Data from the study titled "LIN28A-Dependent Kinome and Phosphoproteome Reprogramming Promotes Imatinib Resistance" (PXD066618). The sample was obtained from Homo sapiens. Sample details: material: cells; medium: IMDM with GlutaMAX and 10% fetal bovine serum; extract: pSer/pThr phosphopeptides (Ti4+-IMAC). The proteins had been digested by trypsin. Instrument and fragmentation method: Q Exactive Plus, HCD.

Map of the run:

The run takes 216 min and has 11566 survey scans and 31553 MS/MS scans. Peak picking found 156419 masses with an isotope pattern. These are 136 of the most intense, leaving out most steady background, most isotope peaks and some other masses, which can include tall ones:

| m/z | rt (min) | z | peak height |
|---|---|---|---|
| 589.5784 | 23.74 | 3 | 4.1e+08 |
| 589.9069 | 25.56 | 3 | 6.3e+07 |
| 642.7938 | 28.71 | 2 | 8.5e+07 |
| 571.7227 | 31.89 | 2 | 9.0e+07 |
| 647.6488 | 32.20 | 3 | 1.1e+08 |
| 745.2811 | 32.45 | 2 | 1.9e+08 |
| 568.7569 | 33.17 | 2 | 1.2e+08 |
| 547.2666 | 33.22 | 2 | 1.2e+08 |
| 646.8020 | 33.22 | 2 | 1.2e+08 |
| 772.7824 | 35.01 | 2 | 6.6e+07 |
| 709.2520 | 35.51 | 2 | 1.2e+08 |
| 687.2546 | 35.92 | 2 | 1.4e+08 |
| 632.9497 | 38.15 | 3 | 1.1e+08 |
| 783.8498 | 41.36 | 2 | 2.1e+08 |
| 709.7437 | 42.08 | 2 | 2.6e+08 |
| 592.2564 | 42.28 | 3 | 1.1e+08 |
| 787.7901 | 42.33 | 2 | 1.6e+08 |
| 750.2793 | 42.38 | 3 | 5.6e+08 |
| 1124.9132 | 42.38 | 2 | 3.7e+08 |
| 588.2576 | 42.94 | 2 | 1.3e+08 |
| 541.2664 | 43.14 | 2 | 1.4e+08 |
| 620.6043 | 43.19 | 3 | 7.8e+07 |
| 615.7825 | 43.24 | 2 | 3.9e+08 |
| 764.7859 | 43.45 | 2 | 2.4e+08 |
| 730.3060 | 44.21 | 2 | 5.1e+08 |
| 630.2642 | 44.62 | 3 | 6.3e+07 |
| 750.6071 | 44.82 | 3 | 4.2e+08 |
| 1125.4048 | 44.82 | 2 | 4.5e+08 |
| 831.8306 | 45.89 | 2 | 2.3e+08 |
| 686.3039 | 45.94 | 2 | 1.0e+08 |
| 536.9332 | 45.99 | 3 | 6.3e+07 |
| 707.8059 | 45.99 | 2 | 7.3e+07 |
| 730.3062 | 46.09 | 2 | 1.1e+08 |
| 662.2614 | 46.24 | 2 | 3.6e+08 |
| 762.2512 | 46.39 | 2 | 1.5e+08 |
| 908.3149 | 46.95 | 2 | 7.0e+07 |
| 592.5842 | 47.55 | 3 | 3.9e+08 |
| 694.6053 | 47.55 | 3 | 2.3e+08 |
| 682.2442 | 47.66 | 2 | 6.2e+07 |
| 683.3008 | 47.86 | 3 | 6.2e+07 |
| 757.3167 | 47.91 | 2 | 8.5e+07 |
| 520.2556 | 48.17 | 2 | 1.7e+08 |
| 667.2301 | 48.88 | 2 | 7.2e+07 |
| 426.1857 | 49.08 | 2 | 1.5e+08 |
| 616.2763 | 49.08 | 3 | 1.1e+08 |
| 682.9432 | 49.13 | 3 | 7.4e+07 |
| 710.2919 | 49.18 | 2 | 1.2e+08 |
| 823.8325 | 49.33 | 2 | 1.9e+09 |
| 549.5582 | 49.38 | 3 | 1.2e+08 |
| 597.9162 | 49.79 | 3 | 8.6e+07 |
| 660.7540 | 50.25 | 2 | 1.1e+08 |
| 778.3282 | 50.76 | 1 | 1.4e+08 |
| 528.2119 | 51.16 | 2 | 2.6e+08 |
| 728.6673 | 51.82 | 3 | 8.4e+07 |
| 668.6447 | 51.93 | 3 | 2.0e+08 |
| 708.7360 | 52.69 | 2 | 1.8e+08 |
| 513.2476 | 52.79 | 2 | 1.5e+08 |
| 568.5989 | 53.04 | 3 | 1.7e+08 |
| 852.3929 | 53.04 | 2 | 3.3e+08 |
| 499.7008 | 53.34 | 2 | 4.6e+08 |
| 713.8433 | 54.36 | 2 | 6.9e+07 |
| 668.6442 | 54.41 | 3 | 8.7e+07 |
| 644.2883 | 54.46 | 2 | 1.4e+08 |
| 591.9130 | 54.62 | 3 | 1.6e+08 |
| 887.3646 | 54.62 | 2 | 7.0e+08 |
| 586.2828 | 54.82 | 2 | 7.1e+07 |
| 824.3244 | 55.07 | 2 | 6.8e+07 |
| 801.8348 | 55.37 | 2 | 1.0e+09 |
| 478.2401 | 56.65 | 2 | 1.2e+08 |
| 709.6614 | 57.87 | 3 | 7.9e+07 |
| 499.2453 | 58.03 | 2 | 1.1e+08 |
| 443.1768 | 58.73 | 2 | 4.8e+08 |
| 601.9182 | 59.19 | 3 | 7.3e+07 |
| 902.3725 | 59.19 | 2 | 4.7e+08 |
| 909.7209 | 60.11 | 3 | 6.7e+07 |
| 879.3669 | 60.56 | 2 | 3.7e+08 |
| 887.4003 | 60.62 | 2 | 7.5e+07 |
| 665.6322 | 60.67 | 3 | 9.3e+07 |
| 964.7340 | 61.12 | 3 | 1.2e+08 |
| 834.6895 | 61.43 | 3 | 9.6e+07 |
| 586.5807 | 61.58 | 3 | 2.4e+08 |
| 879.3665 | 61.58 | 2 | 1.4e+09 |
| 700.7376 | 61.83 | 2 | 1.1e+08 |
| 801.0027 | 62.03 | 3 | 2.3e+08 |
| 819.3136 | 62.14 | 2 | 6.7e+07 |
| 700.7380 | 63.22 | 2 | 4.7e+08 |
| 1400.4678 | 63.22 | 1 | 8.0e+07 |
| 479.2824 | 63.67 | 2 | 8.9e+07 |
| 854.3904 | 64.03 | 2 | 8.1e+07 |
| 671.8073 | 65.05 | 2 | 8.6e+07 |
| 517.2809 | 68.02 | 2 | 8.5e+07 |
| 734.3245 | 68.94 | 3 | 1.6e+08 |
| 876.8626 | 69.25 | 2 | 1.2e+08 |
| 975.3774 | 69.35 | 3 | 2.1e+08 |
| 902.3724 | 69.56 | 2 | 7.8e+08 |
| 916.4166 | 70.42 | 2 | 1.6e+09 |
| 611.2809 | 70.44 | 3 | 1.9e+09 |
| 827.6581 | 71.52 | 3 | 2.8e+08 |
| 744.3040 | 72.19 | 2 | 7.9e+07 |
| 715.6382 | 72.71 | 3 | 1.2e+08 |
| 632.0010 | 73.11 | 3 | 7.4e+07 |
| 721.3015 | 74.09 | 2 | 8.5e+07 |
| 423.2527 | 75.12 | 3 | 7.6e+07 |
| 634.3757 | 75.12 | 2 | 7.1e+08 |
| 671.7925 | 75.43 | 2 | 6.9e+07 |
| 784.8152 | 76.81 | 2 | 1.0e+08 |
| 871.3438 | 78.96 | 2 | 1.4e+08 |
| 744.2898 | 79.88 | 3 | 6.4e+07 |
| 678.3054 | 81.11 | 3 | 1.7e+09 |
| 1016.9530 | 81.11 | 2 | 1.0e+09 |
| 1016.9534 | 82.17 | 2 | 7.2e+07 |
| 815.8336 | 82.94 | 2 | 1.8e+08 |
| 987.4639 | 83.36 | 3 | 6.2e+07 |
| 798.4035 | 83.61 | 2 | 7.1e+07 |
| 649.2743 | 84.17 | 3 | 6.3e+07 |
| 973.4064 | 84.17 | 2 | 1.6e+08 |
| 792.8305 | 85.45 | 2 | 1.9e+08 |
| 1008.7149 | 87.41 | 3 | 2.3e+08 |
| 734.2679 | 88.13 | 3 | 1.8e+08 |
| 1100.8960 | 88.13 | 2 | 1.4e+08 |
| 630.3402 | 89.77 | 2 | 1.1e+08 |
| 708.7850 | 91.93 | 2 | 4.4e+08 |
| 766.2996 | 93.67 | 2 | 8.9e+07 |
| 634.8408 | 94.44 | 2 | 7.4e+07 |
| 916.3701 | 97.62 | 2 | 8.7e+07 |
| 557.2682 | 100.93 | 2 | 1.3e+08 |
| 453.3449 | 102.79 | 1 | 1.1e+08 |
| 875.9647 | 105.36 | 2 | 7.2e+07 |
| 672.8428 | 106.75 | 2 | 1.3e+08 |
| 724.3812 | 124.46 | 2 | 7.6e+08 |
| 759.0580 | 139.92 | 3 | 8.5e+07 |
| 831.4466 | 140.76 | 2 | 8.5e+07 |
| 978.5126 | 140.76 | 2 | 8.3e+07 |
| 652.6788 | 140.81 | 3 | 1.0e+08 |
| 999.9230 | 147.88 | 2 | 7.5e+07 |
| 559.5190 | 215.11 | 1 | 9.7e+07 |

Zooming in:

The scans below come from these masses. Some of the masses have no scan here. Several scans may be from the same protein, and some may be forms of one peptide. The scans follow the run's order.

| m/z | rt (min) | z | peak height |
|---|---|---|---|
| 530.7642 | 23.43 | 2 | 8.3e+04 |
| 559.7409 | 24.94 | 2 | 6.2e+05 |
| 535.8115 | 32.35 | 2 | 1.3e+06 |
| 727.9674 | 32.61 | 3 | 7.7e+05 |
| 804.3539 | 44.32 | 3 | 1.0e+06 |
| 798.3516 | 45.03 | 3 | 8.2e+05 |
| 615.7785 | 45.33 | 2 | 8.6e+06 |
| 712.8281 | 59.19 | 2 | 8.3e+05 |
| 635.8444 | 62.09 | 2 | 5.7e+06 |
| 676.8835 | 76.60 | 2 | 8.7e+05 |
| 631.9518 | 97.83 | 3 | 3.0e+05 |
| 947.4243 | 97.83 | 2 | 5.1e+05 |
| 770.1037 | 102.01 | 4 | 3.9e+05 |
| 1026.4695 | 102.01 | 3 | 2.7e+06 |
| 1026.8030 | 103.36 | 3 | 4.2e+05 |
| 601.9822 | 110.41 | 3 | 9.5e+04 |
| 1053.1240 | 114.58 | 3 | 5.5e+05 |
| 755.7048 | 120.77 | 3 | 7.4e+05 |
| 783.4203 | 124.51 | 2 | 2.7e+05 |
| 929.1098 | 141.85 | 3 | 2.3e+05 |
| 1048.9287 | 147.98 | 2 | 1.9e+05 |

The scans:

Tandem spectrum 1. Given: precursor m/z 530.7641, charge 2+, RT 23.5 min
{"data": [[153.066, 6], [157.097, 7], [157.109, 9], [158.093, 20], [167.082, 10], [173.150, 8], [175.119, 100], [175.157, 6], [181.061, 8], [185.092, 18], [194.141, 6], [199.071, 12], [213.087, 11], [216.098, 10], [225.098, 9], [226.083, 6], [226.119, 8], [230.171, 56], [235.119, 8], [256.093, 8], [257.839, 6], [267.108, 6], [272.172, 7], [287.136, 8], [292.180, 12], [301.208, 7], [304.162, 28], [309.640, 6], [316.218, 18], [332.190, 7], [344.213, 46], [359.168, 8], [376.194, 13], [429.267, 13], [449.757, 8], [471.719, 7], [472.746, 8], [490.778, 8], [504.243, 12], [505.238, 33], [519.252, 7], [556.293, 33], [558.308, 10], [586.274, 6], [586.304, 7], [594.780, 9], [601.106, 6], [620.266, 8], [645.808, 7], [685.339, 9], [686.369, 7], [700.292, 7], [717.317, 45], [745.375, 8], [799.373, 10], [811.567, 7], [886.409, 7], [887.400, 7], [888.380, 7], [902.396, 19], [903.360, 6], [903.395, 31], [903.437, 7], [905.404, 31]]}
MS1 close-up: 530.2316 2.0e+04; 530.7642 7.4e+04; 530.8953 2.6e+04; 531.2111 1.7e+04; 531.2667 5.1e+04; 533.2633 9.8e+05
Peak annotations: 175.119 -> y1 | 376.194 -> y3 | 505.238 -> y4 | 620.266 -> y5 | 717.317 -> y6 | 344.213 -> b1 | 556.293 -> b3 | 685.339 -> b4 | 799.373 -> b5 | 886.409 -> b6 | 157.109 -> y1-H2O | 158.093 -> y1-NH3 | 700.292 -> y6-NH3 | 316.218 -> a1 | 185.092 -> int PD-CO | 213.087 -> int PD | 230.171 -> whole tag
Potential peptides: {"(tmt)-NPDENSR": "99%"}

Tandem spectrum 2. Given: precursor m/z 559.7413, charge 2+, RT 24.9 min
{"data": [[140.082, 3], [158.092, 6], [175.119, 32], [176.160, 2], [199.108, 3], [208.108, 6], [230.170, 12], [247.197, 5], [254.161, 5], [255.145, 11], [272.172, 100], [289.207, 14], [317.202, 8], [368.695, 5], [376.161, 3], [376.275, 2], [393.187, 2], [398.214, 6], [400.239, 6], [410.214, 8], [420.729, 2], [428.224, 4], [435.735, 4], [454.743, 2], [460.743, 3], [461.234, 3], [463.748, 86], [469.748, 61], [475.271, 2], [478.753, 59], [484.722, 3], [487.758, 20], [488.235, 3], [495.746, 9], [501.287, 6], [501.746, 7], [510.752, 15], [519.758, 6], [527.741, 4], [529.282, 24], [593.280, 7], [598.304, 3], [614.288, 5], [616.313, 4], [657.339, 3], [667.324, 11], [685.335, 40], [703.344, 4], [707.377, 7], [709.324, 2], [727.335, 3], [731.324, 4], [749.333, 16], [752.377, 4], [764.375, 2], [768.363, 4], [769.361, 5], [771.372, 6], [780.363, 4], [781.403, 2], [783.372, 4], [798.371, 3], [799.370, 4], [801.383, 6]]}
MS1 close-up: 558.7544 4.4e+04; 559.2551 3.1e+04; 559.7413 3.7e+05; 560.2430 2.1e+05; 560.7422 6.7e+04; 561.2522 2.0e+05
Peak annotations: 175.119 -> y1 | 272.172 -> y2 | 317.202 -> b1 | 593.280 -> b3 | 158.092 -> y1-NH3 | 254.161 -> y2-H2O | 255.145 -> y2-NH3 | 428.224 -> y4-H3PO4 | 400.239 -> b2-CH4SO | 529.282 -> b3-CH4SO | 616.313 -> b4-CH4SO | 749.333 -> b5-H3PO4 | 289.207 -> a1 | 510.752 -> prec-H3PO4++ | 527.741 -> prec-CH4SO++ | 230.170 -> whole tag
Potential peptides: {"(tmt)-SM(ox)ESS(ph)PR": "95%"}

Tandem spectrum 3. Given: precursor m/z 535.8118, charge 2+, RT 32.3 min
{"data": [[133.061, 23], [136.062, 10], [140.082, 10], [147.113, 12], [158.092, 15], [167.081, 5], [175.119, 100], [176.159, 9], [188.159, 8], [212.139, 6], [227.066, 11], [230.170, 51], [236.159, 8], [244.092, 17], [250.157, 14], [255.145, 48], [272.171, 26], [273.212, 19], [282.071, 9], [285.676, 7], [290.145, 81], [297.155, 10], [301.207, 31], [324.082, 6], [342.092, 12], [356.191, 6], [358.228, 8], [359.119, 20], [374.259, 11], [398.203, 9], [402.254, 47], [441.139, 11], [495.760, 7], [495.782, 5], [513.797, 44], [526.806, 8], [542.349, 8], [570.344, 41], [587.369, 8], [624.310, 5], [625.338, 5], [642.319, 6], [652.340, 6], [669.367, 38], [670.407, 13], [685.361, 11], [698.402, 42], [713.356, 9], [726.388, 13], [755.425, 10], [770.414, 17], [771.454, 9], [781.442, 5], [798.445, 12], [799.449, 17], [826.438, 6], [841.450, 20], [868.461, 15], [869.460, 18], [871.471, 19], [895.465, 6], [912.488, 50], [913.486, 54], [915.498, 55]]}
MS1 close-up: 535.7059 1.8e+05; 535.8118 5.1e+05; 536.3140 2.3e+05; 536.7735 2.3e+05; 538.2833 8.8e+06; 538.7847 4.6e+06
Peak annotations: 175.119 -> y1 | 272.171 -> y2 | 669.367 -> y6 | 770.414 -> y7 | 301.207 -> b1 | 402.254 -> b2 | 570.344 -> b4 | 698.402 -> b5 | 799.449 -> b6 | 158.092 -> y1-NH3 | 255.145 -> y2-NH3 | 356.191 -> y3-NH3 | 652.340 -> y6-NH3 | 781.442 -> b6-H2O | 273.212 -> a1 | 374.259 -> a2 | 542.349 -> a4 | 670.407 -> a5 | 771.454 -> a6 | 526.806 -> prec-H2O++ | 297.155 -> int PAQ | 398.203 -> int TPAQ | 230.170 -> whole tag
Potential peptides: {"(tmt)-ATPAQTPR": "99%"}

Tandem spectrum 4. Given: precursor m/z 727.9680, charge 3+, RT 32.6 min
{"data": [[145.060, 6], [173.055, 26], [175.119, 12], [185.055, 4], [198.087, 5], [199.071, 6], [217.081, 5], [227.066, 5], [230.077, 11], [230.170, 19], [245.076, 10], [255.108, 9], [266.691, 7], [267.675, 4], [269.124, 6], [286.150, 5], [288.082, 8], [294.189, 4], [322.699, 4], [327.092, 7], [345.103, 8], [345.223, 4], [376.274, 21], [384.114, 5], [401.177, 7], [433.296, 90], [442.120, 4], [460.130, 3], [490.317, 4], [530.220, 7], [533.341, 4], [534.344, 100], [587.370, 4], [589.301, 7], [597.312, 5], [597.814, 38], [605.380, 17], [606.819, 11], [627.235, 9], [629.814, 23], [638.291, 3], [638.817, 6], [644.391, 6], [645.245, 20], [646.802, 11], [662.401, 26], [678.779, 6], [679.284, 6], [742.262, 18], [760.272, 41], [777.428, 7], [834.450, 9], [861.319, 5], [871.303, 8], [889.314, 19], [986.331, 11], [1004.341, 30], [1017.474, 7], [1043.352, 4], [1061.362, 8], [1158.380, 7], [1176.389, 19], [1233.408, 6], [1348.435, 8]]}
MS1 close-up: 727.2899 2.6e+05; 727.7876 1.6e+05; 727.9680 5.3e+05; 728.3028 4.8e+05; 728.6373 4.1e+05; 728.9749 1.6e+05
Peak annotations: 376.274 -> y1 | 433.296 -> y2 | 534.344 -> y3 | 267.675 -> y3++ | 605.380 -> y4 | 662.401 -> y5 | 777.428 -> y6 | 834.450 -> y7 | 286.150 -> b2 | 401.177 -> b3 | 530.220 -> b4 | 645.245 -> b5 | 760.272 -> b6 | 889.314 -> b7 | 1004.341 -> b8 | 1061.362 -> b9 | 1176.389 -> b10 | 1233.408 -> b11 | 1348.435 -> b12 | 587.370 -> y4-H2O | 294.189 -> y4-H2O++ | 644.391 -> y5-H2O | 322.699 -> y5-H2O++ | 269.124 -> b2-NH3 | 627.235 -> b5-H2O | 742.262 -> b6-H2O | 871.303 -> b7-H2O | 986.331 -> b8-H2O | 1043.352 -> b9-H2O | 1158.380 -> b10-H2O | 861.319 -> a7 | 145.060 -> int DG-CO | 173.055 -> int DG | 217.081 -> int DE-CO | 227.066 -> int DE-H2O | 230.077 -> int GDG | 245.076 -> int DE | 288.082 -> int DGD | 345.103 -> int DGDG | 230.170 -> whole tag
Potential peptides: {"ERDEDDEDGDGDGDGATGK(tmt)": "99%"}

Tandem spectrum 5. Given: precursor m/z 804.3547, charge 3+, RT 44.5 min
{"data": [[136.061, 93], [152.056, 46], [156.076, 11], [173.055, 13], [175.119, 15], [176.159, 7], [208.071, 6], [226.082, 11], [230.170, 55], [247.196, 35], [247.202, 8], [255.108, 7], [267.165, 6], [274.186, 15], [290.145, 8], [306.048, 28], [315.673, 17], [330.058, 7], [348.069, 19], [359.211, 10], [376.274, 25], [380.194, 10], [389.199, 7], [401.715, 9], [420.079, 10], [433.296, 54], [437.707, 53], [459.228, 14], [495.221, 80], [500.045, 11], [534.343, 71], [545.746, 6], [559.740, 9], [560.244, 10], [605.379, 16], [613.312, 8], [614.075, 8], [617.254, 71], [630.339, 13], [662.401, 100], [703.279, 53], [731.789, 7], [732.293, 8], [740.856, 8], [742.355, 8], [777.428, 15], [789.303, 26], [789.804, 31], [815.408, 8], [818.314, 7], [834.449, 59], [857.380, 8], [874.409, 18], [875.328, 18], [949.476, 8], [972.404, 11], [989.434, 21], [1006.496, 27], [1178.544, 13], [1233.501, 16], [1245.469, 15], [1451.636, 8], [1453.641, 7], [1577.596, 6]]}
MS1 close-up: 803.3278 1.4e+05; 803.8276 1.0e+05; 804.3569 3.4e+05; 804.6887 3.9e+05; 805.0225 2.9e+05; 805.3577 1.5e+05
Against scan 4, the neutral mass is about 229.16 Da heavier. Recurring here: that scan's y1, y2, y3, y4, y5, y6 and y7. Shifted by that mass: that scan's b3 to 630.339, b5 to 874.409, b6 to 989.434, b8 to 1233.501, b12 to 1577.596.
Peak annotations: 376.274 -> y1 | 433.296 -> y2 | 534.343 -> y3 | 605.379 -> y4 | 662.401 -> y5 | 777.428 -> y6 | 834.449 -> y7 | 949.476 -> y8 | 1006.496 -> y9 | 1178.544 -> y11 | 359.211 -> b1 | 630.339 -> b3 | 315.673 -> b3++ | 380.194 -> b4++ | 874.409 -> b5 | 437.707 -> b5++ | 989.434 -> b6 | 495.221 -> b6++ | 559.740 -> b7++ | 1233.501 -> b8 | 617.254 -> b8++ | 703.279 -> b10++ | 731.789 -> b11++ | 1577.596 -> b12 | 789.303 -> b12++ | 875.328 -> b14++ | 613.312 -> b3-NH3 | 742.355 -> b4-NH3 | 857.380 -> b5-NH3 | 972.404 -> b6-NH3 | 173.055 -> int DG | 230.170 -> whole tag | 560.244 -> b7++ isotope | 732.293 -> b11++ isotope | 789.804 -> b12++ isotope
Potential peptides: {"(tmt)-ERDEDDEDGDGDGDGATGK(tmt)": "99%"}

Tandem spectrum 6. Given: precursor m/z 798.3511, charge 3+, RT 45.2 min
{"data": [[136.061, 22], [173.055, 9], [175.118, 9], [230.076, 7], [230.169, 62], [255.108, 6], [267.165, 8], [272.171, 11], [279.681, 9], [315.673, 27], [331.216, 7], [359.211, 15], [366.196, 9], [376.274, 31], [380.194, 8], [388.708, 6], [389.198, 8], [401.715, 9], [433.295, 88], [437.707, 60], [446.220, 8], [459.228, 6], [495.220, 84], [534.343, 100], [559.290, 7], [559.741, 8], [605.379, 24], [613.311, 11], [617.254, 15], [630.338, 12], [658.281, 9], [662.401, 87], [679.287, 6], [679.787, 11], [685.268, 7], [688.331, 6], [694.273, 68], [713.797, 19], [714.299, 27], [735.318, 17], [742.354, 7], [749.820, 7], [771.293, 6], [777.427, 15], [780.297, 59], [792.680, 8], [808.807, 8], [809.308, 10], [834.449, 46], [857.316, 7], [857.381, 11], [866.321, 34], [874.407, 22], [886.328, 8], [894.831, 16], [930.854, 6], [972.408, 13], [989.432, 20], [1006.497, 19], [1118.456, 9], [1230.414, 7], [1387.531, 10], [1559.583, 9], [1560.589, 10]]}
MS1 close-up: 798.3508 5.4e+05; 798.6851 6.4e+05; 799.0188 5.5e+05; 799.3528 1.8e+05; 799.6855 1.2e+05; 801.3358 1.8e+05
Relative to scan 5, this peptide measures about 18.01 Da lighter. Recurring here: that scan's y1, y2, y3, y4, y5, y6, y7 and y9. Shifted by that mass, divided by the ion's charge: that scan's b10++ to 694.273, b12 to 1559.583, b12++ to 780.297, b14++ to 866.321.
Peak annotations: 376.274 -> y1 | 433.295 -> y2 | 534.343 -> y3 | 605.379 -> y4 | 662.401 -> y5 | 777.427 -> y6 | 834.449 -> y7 | 1006.497 -> y9 | 359.211 -> b1 | 630.338 -> b3 | 315.673 -> b3++ | 380.194 -> b4++ | 874.407 -> b5 | 437.707 -> b5++ | 989.432 -> b6 | 495.220 -> b6++ | 559.741 -> b7++ | 617.254 -> b8++ | 1387.531 -> b10 | 694.273 -> b10++ | 1559.583 -> b12 | 780.297 -> b12++ | 808.807 -> b13++ | 866.321 -> b14++ | 894.831 -> b15++ | 930.854 -> y17-H2O++ | 613.311 -> b3-NH3 | 742.354 -> b4-NH3 | 857.381 -> b5-NH3 | 972.408 -> b6-NH3 | 685.268 -> b10-H2O++ | 771.293 -> b12-H2O++ | 857.316 -> b14-H2O++ | 331.216 -> a1 | 792.680 -> prec-NH3+++ | 173.055 -> int DG | 230.076 -> int GDG | 230.169 -> whole tag | 809.308 -> b13++ isotope | 1560.589 -> b12 isotope
Potential peptides: {"(tmt)-ERDEDDEDGD(-h2o)GDGDGATGK(tmt)": "85%"}

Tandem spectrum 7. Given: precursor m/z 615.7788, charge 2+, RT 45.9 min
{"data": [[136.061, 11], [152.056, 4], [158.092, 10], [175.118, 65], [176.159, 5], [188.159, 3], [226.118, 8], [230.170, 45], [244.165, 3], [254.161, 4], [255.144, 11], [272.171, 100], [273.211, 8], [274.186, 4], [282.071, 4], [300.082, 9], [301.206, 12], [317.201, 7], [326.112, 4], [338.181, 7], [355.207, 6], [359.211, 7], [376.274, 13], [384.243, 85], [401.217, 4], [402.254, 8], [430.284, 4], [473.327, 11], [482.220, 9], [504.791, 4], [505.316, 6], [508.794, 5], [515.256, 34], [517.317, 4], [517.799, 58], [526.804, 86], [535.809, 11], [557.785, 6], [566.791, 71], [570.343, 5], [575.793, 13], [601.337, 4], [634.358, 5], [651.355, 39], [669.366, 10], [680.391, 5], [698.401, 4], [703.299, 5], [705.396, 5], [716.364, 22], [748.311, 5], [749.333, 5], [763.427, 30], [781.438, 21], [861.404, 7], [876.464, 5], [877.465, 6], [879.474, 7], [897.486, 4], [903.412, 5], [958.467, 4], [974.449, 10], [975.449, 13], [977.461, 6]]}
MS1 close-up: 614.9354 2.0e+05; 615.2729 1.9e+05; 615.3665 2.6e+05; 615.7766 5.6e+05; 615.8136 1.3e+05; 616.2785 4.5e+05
Compared with scan 3, this peptide measures about 159.93 Da heavier. Shared peaks include that scan's b1, y1 and y2.
Peak annotations: 175.118 -> y1 | 272.171 -> y2 | 749.333 -> y6 | 301.206 -> b1 | 482.220 -> b2 | 158.092 -> y1-NH3 | 254.161 -> y2-H2O | 255.144 -> y2-NH3 | 355.207 -> y3-H3PO4 | 651.355 -> y6-H3PO4 | 384.243 -> b2-H3PO4 | 680.391 -> b5-H3PO4 | 861.404 -> b6-H3PO4 | 273.211 -> a1 | 566.791 -> prec-H3PO4++ | 230.170 -> whole tag
Potential peptides: {"(tmt)-AT(ph)PAQT(ph)PR": "99%"}

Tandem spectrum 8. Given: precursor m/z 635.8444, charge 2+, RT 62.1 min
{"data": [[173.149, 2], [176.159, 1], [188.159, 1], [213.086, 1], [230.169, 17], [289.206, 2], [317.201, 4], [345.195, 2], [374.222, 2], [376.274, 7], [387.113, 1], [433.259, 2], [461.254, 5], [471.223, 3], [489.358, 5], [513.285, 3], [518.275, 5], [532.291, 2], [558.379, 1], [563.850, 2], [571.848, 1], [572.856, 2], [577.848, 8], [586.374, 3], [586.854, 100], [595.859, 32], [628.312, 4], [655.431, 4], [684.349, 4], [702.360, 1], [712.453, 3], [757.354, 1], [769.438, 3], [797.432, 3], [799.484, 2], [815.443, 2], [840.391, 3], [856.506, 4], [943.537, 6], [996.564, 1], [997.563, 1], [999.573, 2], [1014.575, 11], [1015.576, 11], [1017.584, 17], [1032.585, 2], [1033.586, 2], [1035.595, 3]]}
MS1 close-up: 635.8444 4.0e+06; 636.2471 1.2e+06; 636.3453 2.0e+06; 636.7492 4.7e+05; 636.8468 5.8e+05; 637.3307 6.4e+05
Peak annotations: 376.274 -> y1 | 489.358 -> y2 | 317.201 -> b1 | 374.222 -> b2 | 461.254 -> b3 | 518.275 -> b4 | 558.379 -> y3-H3PO4 | 655.431 -> y4-H3PO4 | 712.453 -> y5-H3PO4 | 799.484 -> y6-H3PO4 | 856.506 -> y7-H3PO4 | 684.349 -> b6-H3PO4 | 797.432 -> b7-H3PO4 | 289.206 -> a1 | 433.259 -> a3 | 586.854 -> prec-H3PO4++ | 230.169 -> whole tag
Potential peptides: {"(tmt)-SGSGPS(ph)LK(tmt)": "99%"}

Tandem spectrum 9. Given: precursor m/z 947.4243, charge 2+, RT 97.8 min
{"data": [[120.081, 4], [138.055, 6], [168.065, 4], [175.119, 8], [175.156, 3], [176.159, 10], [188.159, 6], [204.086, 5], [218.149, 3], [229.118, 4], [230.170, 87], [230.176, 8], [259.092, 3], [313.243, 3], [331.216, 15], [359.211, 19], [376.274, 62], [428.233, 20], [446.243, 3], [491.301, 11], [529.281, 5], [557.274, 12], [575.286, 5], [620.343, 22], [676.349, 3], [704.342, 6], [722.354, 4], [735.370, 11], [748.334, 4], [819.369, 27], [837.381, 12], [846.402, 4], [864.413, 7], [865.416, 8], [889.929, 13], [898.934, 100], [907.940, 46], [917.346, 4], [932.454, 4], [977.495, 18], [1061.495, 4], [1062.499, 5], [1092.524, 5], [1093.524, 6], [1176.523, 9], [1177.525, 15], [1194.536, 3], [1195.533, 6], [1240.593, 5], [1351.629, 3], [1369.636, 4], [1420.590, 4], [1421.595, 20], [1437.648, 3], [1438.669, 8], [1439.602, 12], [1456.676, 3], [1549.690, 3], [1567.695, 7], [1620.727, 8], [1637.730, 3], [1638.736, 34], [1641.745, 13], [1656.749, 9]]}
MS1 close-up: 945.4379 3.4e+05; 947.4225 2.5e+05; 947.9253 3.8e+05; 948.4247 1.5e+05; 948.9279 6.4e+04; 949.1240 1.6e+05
Peak annotations: 376.274 -> y1 | 491.301 -> y2 | 620.343 -> y3 | 735.370 -> y4 | 864.413 -> y5 | 977.495 -> y6 | 1092.524 -> y7 | 359.211 -> b1 | 917.346 -> b5 | 846.402 -> y5-H2O | 1437.648 -> y10-H3PO4 | 428.233 -> b2-H3PO4 | 557.274 -> b3-H3PO4 | 704.342 -> b4-H3PO4 | 819.369 -> b5-H3PO4 | 932.454 -> b6-H3PO4 | 1061.495 -> b7-H3PO4 | 1176.523 -> b8-H3PO4 | 1420.590 -> b10-H3PO4 | 331.216 -> a1 | 120.081 -> imm(F) | 230.170 -> whole tag | 865.416 -> y5 isotope | 1093.524 -> y7 isotope
Potential peptides: {"(tmt)-ES(ph)EFDIEDEDK(tmt)": "99%"}

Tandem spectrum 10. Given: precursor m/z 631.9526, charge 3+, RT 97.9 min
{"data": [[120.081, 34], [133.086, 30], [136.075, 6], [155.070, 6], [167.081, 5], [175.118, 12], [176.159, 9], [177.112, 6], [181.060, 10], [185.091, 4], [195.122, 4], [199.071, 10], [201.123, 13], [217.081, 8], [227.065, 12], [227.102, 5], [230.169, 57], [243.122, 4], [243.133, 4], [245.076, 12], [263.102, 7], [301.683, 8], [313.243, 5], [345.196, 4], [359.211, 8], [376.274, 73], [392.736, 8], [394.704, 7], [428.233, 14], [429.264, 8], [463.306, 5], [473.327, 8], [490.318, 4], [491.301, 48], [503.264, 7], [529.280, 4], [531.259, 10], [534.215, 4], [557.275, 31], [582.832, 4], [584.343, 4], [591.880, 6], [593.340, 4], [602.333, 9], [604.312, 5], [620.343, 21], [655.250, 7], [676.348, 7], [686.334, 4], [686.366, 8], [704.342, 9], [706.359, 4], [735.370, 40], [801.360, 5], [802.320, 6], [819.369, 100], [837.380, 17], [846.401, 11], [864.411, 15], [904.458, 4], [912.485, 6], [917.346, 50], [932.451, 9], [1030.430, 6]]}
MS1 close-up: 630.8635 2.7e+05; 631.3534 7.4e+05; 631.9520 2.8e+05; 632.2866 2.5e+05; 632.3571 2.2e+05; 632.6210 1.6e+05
Same neutral mass as scan 9, at another charge and at about the same time. Shared peaks include that scan's b1, b5, y1, y2, y3, y4 and y5.
Peak annotations: 376.274 -> y1 | 491.301 -> y2 | 620.343 -> y3 | 735.370 -> y4 | 864.411 -> y5 | 359.211 -> b1 | 655.250 -> b3 | 802.320 -> b4 | 917.346 -> b5 | 1030.430 -> b6 | 602.333 -> y3-H2O | 846.401 -> y5-H2O | 428.233 -> b2-H3PO4 | 557.275 -> b3-H3PO4 | 704.342 -> b4-H3PO4 | 819.369 -> b5-H3PO4 | 932.451 -> b6-H3PO4 | 217.081 -> int ED-CO | 227.065 -> int ED-H2O | 243.133 -> int IE | 245.076 -> int ED | 263.102 -> int FD | 120.081 -> imm(F) | 230.169 -> whole tag
Potential peptides: {"(tmt)-ES(ph)EFDIEDEDK(tmt)": "99%"}

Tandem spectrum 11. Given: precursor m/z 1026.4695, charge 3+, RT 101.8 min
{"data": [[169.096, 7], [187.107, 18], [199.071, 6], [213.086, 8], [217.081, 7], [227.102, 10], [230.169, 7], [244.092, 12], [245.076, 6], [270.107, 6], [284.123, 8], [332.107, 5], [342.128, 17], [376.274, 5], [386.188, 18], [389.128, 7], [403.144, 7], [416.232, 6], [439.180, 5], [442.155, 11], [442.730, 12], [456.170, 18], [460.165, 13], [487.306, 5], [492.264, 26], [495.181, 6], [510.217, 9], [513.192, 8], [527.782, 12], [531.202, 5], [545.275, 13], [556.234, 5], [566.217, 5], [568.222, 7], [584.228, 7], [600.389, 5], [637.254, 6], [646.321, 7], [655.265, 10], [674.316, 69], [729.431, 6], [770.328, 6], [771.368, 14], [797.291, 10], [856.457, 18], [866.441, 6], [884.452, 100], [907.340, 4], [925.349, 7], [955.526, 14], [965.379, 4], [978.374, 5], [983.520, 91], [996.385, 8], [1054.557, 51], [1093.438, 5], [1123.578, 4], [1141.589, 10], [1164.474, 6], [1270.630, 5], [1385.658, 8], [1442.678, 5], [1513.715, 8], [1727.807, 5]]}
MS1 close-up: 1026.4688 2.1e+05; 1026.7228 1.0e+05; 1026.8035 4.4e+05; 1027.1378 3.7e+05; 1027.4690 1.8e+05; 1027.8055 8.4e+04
Peak annotations: 187.107 -> y2 | 770.328 -> y9 | 416.232 -> b2 | 545.275 -> b3 | 674.316 -> b4 | 771.368 -> b5 | 884.452 -> b6 | 983.520 -> b7 | 1054.557 -> b8 | 1141.589 -> b9 | 1270.630 -> b10 | 1385.658 -> b11 | 1442.678 -> b12 | 1513.715 -> b13 | 1727.807 -> b15 | 169.096 -> y2-H2O | 655.265 -> y8-H2O | 996.385 -> y11-H2O | 1093.438 -> y12-H2O | 1164.474 -> y13-H2O | 866.441 -> b6-H2O | 1123.578 -> b9-H2O | 646.321 -> a4 | 856.457 -> a6 | 955.526 -> a7 | 199.071 -> int SE-H2O | 213.086 -> int PD | 217.081 -> int SE | 227.102 -> int EP | 244.092 -> int DGA | 245.076 -> int ED | 284.123 -> int DAP | 332.107 -> int SED | 342.128 -> int PDE | 389.128 -> int SEDG | 403.144 -> int ASED | 439.180 -> int PDEP | 456.170 -> int PEGGD | 510.217 -> int PAPDE | 513.192 -> int PEGGDG | 568.222 -> int PDEPE | 230.169 -> whole tag
Potential peptides: {"(tmt)-GEEEPLVASEDGAVDAPAPDEPEGGDGAAP": "99%"}

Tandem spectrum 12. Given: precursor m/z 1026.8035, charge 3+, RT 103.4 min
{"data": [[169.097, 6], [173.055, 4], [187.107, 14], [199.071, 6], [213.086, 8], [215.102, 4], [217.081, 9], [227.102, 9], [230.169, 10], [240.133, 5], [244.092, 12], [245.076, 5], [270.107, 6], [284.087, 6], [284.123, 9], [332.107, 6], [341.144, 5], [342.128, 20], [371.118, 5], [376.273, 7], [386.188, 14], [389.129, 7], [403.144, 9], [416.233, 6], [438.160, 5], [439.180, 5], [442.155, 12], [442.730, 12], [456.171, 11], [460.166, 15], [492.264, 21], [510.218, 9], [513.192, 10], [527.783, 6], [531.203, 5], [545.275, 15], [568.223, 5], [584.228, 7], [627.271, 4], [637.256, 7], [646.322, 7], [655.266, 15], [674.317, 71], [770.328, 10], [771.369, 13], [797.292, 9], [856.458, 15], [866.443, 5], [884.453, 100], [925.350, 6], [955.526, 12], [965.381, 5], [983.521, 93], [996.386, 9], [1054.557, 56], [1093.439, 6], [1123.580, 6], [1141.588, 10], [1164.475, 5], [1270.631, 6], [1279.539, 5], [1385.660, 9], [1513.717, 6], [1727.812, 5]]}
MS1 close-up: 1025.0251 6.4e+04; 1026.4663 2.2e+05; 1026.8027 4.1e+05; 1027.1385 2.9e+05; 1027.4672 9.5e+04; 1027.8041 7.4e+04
Peak annotations: 187.107 -> y2 | 770.328 -> y9 | 1279.539 -> y14 | 416.233 -> b2 | 545.275 -> b3 | 674.317 -> b4 | 771.369 -> b5 | 884.453 -> b6 | 983.521 -> b7 | 1054.557 -> b8 | 1141.588 -> b9 | 1270.631 -> b10 | 1385.660 -> b11 | 1513.717 -> b13 | 1727.812 -> b15 | 169.097 -> y2-H2O | 240.133 -> y3-H2O | 655.266 -> y8-H2O | 996.386 -> y11-H2O | 1093.439 -> y12-H2O | 1164.475 -> y13-H2O | 866.443 -> b6-H2O | 1123.580 -> b9-H2O | 646.322 -> a4 | 856.458 -> a6 | 955.526 -> a7 | 173.055 -> int DG | 199.071 -> int SE-H2O | 213.086 -> int PD | 215.102 -> int VD | 217.081 -> int SE | 227.102 -> int EP | 244.092 -> int DGA | 245.076 -> int ED | 284.123 -> int DAP | 332.107 -> int SED | 341.144 -> int PEGG | 342.128 -> int PDE | 389.129 -> int SEDG | 403.144 -> int ASED | 439.180 -> int PDEP | 456.171 -> int PEGGD | 510.218 -> int PAPDE | 513.192 -> int PEGGDG | 568.223 -> int PDEPE | 230.169 -> whole tag
Potential peptides: {"(tmt)-GEEEPLVASEDGAVDAPAPDEPEGGDGAAP at M+1": "99%"}

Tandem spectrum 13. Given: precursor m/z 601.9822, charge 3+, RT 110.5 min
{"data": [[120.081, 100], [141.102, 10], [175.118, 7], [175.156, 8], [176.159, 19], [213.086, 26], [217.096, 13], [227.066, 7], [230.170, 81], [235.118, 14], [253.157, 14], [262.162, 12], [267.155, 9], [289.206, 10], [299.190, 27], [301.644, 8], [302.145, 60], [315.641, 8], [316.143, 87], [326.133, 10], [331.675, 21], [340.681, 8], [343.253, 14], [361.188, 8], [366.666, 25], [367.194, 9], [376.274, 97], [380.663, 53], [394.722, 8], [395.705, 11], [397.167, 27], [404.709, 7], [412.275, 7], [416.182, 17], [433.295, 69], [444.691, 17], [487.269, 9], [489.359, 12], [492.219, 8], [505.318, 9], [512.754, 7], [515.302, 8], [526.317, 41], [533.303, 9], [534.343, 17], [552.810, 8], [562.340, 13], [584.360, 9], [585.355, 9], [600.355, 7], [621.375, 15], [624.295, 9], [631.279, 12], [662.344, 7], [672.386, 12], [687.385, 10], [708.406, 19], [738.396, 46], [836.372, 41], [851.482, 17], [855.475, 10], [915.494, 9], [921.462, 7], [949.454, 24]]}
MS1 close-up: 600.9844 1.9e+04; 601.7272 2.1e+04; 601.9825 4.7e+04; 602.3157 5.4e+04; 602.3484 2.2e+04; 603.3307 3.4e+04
Peak annotations: 376.274 -> y1 | 433.295 -> y2 | 534.343 -> y3 | 621.375 -> y4 | 708.406 -> y5 | 855.475 -> y6 | 343.253 -> b1 | 624.295 -> b3 | 836.372 -> b5 | 949.454 -> b6 | 412.275 -> b2-H3PO4 | 526.317 -> b3-H3PO4 | 738.396 -> b5-H3PO4 | 851.482 -> b6-H3PO4 | 921.462 -> a6 | 213.086 -> int PD | 120.081 -> imm(F) | 230.170 -> whole tag
Potential peptides: {"(tmt)-LS(ph)NPDIFSSTGK(tmt)": "99%"}

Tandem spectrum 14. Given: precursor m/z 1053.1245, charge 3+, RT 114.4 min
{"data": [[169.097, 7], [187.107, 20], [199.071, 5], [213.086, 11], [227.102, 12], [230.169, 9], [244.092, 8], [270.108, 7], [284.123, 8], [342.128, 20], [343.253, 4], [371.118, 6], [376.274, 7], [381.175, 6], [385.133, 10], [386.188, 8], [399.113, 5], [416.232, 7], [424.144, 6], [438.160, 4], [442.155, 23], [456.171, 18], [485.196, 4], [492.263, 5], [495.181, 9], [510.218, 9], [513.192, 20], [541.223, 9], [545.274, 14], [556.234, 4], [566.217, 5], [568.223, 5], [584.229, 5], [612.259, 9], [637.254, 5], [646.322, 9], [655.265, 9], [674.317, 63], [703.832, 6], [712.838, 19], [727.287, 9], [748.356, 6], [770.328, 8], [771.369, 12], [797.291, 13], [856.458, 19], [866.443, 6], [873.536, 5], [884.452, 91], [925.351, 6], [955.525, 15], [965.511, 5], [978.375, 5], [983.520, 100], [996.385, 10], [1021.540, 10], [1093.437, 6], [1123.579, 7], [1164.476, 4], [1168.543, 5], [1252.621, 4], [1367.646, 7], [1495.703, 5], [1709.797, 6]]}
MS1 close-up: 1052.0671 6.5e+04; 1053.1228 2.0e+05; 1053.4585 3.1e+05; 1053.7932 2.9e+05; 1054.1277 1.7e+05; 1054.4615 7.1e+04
Relative to scan 11, the neutral mass is about 79.97 Da heavier. Shared peaks include that scan's b2, b3, b4, b5, b6, b7, y2 and y9.
Peak annotations: 187.107 -> y2 | 770.328 -> y9 | 416.232 -> b2 | 545.274 -> b3 | 674.317 -> b4 | 771.369 -> b5 | 884.452 -> b6 | 983.520 -> b7 | 169.097 -> y2-H2O | 655.265 -> y8-H2O | 996.385 -> y11-H2O | 1093.437 -> y12-H2O | 1164.476 -> y13-H2O | 866.443 -> b6-H2O | 965.511 -> b7-H2O | 1123.579 -> b9-H3PO4 | 1252.621 -> b10-H3PO4 | 1367.646 -> b11-H3PO4 | 1495.703 -> b13-H3PO4 | 1709.797 -> b15-H3PO4 | 646.322 -> a4 | 856.458 -> a6 | 955.525 -> a7 | 213.086 -> int PD | 227.102 -> int EP | 244.092 -> int DGA | 284.123 -> int DAP | 342.128 -> int PDE | 381.175 -> int PAPD | 456.171 -> int PEGGD | 510.218 -> int PAPDE | 513.192 -> int PEGGDG | 568.223 -> int PDEPE | 230.169 -> whole tag
Potential peptides: {"(tmt)-GEEEPLVAS(ph)EDGAVDAPAPDEPEGGDGAAP": "90%"}

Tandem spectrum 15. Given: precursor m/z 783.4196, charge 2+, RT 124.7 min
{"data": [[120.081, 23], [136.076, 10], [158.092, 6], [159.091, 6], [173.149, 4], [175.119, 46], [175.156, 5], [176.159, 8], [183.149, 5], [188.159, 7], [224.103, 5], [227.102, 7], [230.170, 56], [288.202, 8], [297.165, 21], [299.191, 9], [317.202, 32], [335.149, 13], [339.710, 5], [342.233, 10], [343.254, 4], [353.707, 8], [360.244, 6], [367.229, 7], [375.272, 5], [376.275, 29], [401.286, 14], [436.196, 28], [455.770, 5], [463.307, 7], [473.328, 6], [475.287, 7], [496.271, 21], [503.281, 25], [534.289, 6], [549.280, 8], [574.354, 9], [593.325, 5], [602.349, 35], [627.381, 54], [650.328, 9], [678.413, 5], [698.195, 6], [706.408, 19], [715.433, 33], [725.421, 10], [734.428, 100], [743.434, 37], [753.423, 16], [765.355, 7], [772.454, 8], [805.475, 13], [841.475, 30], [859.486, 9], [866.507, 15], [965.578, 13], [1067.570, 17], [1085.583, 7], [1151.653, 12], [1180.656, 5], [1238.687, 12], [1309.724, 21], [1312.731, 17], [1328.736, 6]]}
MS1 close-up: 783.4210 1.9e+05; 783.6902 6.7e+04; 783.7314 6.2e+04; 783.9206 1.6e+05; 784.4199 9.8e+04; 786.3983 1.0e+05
Peak annotations: 175.119 -> y1 | 288.202 -> y2 | 401.286 -> y3 | 627.381 -> y5 | 317.202 -> b1 | 503.281 -> b2 | 602.349 -> b3 | 715.433 -> b4 | 772.454 -> b5 | 158.092 -> y1-NH3 | 753.423 -> y7-H3PO4 | 866.507 -> y8-H3PO4 | 965.578 -> y9-H3PO4 | 1151.653 -> y10-H3PO4 | 841.475 -> b6-H3PO4 | 1067.570 -> b8-H3PO4 | 1180.656 -> b9-H3PO4 | 475.287 -> a2 | 574.354 -> a3 | 734.428 -> prec-H3PO4++ | 227.102 -> int PE | 159.091 -> imm(W) | 230.170 -> whole tag
Potential peptides: {"(tmt)-SWVIGS(ph)PEILR": "99%"}

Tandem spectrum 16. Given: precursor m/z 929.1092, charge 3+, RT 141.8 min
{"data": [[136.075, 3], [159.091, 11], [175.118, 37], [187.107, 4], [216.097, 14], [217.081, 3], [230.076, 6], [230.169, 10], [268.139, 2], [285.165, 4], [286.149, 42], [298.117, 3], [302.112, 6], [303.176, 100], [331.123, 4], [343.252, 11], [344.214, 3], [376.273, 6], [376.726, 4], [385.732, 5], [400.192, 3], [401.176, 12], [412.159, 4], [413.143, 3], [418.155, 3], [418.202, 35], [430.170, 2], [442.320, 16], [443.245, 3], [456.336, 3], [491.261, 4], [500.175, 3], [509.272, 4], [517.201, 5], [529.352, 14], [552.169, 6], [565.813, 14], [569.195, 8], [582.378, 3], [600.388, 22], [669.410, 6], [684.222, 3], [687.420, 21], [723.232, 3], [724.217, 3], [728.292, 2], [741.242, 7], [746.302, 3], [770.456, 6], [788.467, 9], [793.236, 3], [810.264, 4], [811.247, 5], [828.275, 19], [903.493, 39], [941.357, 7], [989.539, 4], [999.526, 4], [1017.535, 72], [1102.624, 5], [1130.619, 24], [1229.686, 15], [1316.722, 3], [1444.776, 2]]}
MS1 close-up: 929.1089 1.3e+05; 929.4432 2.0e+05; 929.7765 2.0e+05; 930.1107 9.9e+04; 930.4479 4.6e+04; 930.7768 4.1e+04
Peak annotations: 175.118 -> y1 | 303.176 -> y2 | 418.202 -> y3 | 569.195 -> y4 | 684.222 -> y5 | 741.242 -> y6 | 828.275 -> y7 | 941.357 -> y8 | 343.252 -> b1 | 442.320 -> b2 | 529.352 -> b3 | 600.388 -> b4 | 687.420 -> b5 | 788.467 -> b6 | 903.493 -> b7 | 1017.535 -> b8 | 1130.619 -> b9 | 1229.686 -> b10 | 1316.722 -> b11 | 1444.776 -> b12 | 285.165 -> y2-H2O | 286.149 -> y2-NH3 | 400.192 -> y3-H2O | 401.176 -> y3-NH3 | 552.169 -> y4-NH3 | 723.232 -> y6-H2O | 724.217 -> y6-NH3 | 810.264 -> y7-H2O | 811.247 -> y7-NH3 | 582.378 -> b4-H2O | 669.410 -> b5-H2O | 770.456 -> b6-H2O | 999.526 -> b8-H2O | 989.539 -> a8 | 1102.624 -> a9 | 187.107 -> int VS | 216.097 -> int SQ | 217.081 -> int TD | 230.076 -> int DN | 302.112 -> int WD | 331.123 -> int TDN | 418.155 -> int STDN | 430.170 -> int QWD | 517.201 -> int SQWD | 159.091 -> imm(W) | 230.169 -> whole tag
Potential peptides: {"(tmt)-LVSASTDNIVSQWDVLSGDC(triox)DQR": "90%"}

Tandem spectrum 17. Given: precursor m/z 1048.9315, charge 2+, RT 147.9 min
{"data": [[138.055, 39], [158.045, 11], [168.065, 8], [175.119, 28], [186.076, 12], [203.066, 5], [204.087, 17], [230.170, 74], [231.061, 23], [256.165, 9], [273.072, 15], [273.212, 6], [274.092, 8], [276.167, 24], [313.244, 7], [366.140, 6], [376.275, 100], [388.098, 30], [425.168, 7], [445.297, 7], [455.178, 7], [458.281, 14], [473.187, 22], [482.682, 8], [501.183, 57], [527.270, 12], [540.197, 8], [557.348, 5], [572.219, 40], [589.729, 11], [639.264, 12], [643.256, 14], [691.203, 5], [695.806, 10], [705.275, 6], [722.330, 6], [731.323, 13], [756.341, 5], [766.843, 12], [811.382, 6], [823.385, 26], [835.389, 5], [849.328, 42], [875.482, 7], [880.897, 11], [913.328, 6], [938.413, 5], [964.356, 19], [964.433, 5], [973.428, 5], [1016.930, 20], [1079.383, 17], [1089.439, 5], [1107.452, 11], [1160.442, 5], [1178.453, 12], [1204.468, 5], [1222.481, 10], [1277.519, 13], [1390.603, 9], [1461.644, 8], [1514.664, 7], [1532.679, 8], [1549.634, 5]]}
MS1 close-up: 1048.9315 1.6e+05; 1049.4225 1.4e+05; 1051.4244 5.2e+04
Peak annotations: 175.119 -> y1 | 276.167 -> y2 | 458.281 -> b2 | 557.348 -> b3 | 875.482 -> b6 | 230.170 -> whole tag
Potential peptides: {"(tmt)-LDVGNFS(ph)WGSEC(cam)C(cam)TR": "25%", "(tmt)-LDVGNFSWGS(ph)EC(cam)C(cam)TR": "15%"}

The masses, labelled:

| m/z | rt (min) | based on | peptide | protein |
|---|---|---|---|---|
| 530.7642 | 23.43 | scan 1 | (tmt)-NPDENSR | SPN |
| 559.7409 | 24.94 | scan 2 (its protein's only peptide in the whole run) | (tmt)-SM(ox)ESS(ph)PR | KNOP1 (rests on one peptide) |
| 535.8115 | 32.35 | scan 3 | (tmt)-ATPAQTPR | MCM4 |
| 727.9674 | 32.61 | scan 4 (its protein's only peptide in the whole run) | ERDEDDEDGDGDGDGATGK(tmt) | METAP2 (rests on one peptide) |
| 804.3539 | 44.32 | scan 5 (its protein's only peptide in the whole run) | (tmt)-ERDEDDEDGDGDGDGATGK(tmt) | METAP2 (rests on one peptide) |
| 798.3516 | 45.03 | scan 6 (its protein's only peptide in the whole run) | (tmt)-ERDEDDEDGD(-h2o)GDGDGATGK(tmt) | METAP2 (rests on one peptide) |
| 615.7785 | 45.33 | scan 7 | (tmt)-AT(ph)PAQT(ph)PR | MCM4 |
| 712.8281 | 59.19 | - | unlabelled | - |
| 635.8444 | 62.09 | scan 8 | (tmt)-SGSGPS(ph)LK(tmt) | SPN |
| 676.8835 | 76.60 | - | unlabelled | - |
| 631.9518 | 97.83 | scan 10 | (tmt)-ES(ph)EFDIEDEDK(tmt) | RBBP5 |
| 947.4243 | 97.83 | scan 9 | (tmt)-ES(ph)EFDIEDEDK(tmt) | RBBP5 |
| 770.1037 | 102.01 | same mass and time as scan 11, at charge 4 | (tmt)-GEEEPLVASEDGAVDAPAPDEPEGGDGAAP | SPN |
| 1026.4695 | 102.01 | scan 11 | (tmt)-GEEEPLVASEDGAVDAPAPDEPEGGDGAAP | SPN |
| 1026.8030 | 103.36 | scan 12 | (tmt)-GEEEPLVASEDGAVDAPAPDEPEGGDGAAP at M+1 | SPN |
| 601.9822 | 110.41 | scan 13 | (tmt)-LS(ph)NPDIFSSTGK(tmt) | MAST2 |
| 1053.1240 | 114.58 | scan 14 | (tmt)-GEEEPLVAS(ph)EDGAVDAPAPDEPEGGDGAAP | SPN |
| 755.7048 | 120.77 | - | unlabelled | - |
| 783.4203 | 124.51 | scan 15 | (tmt)-SWVIGS(ph)PEILR | MAST2 |
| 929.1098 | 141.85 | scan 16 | (tmt)-LVSASTDNIVSQWDVLSGDC(triox)DQR | RBBP5 |
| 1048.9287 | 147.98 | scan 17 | (tmt)-LDVGNFS(ph)WGSEC(cam)C(cam)TR (only a guess) | RPS8, if the peptide is right |

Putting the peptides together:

- Scans 1, 8, 11, 12 and 14: 3 peptides of Leukosialin (SPN, P16150). These scans cover residues 247-253 and 363-400 of its 400 residues.
- Scans 9, 10 and 16: 2 peptides of Retinoblastoma-binding protein 5 (RBBP5, Q15291). These scans cover residues 81-103 and 349-359 of its 538 residues.
- Scans 13 and 15: 2 peptides of Microtubule-associated serine/threonine-protein kinase 2 (MAST2, Q6P0Q8). These scans cover residues 73-84 and 895-905 of its 1798 residues.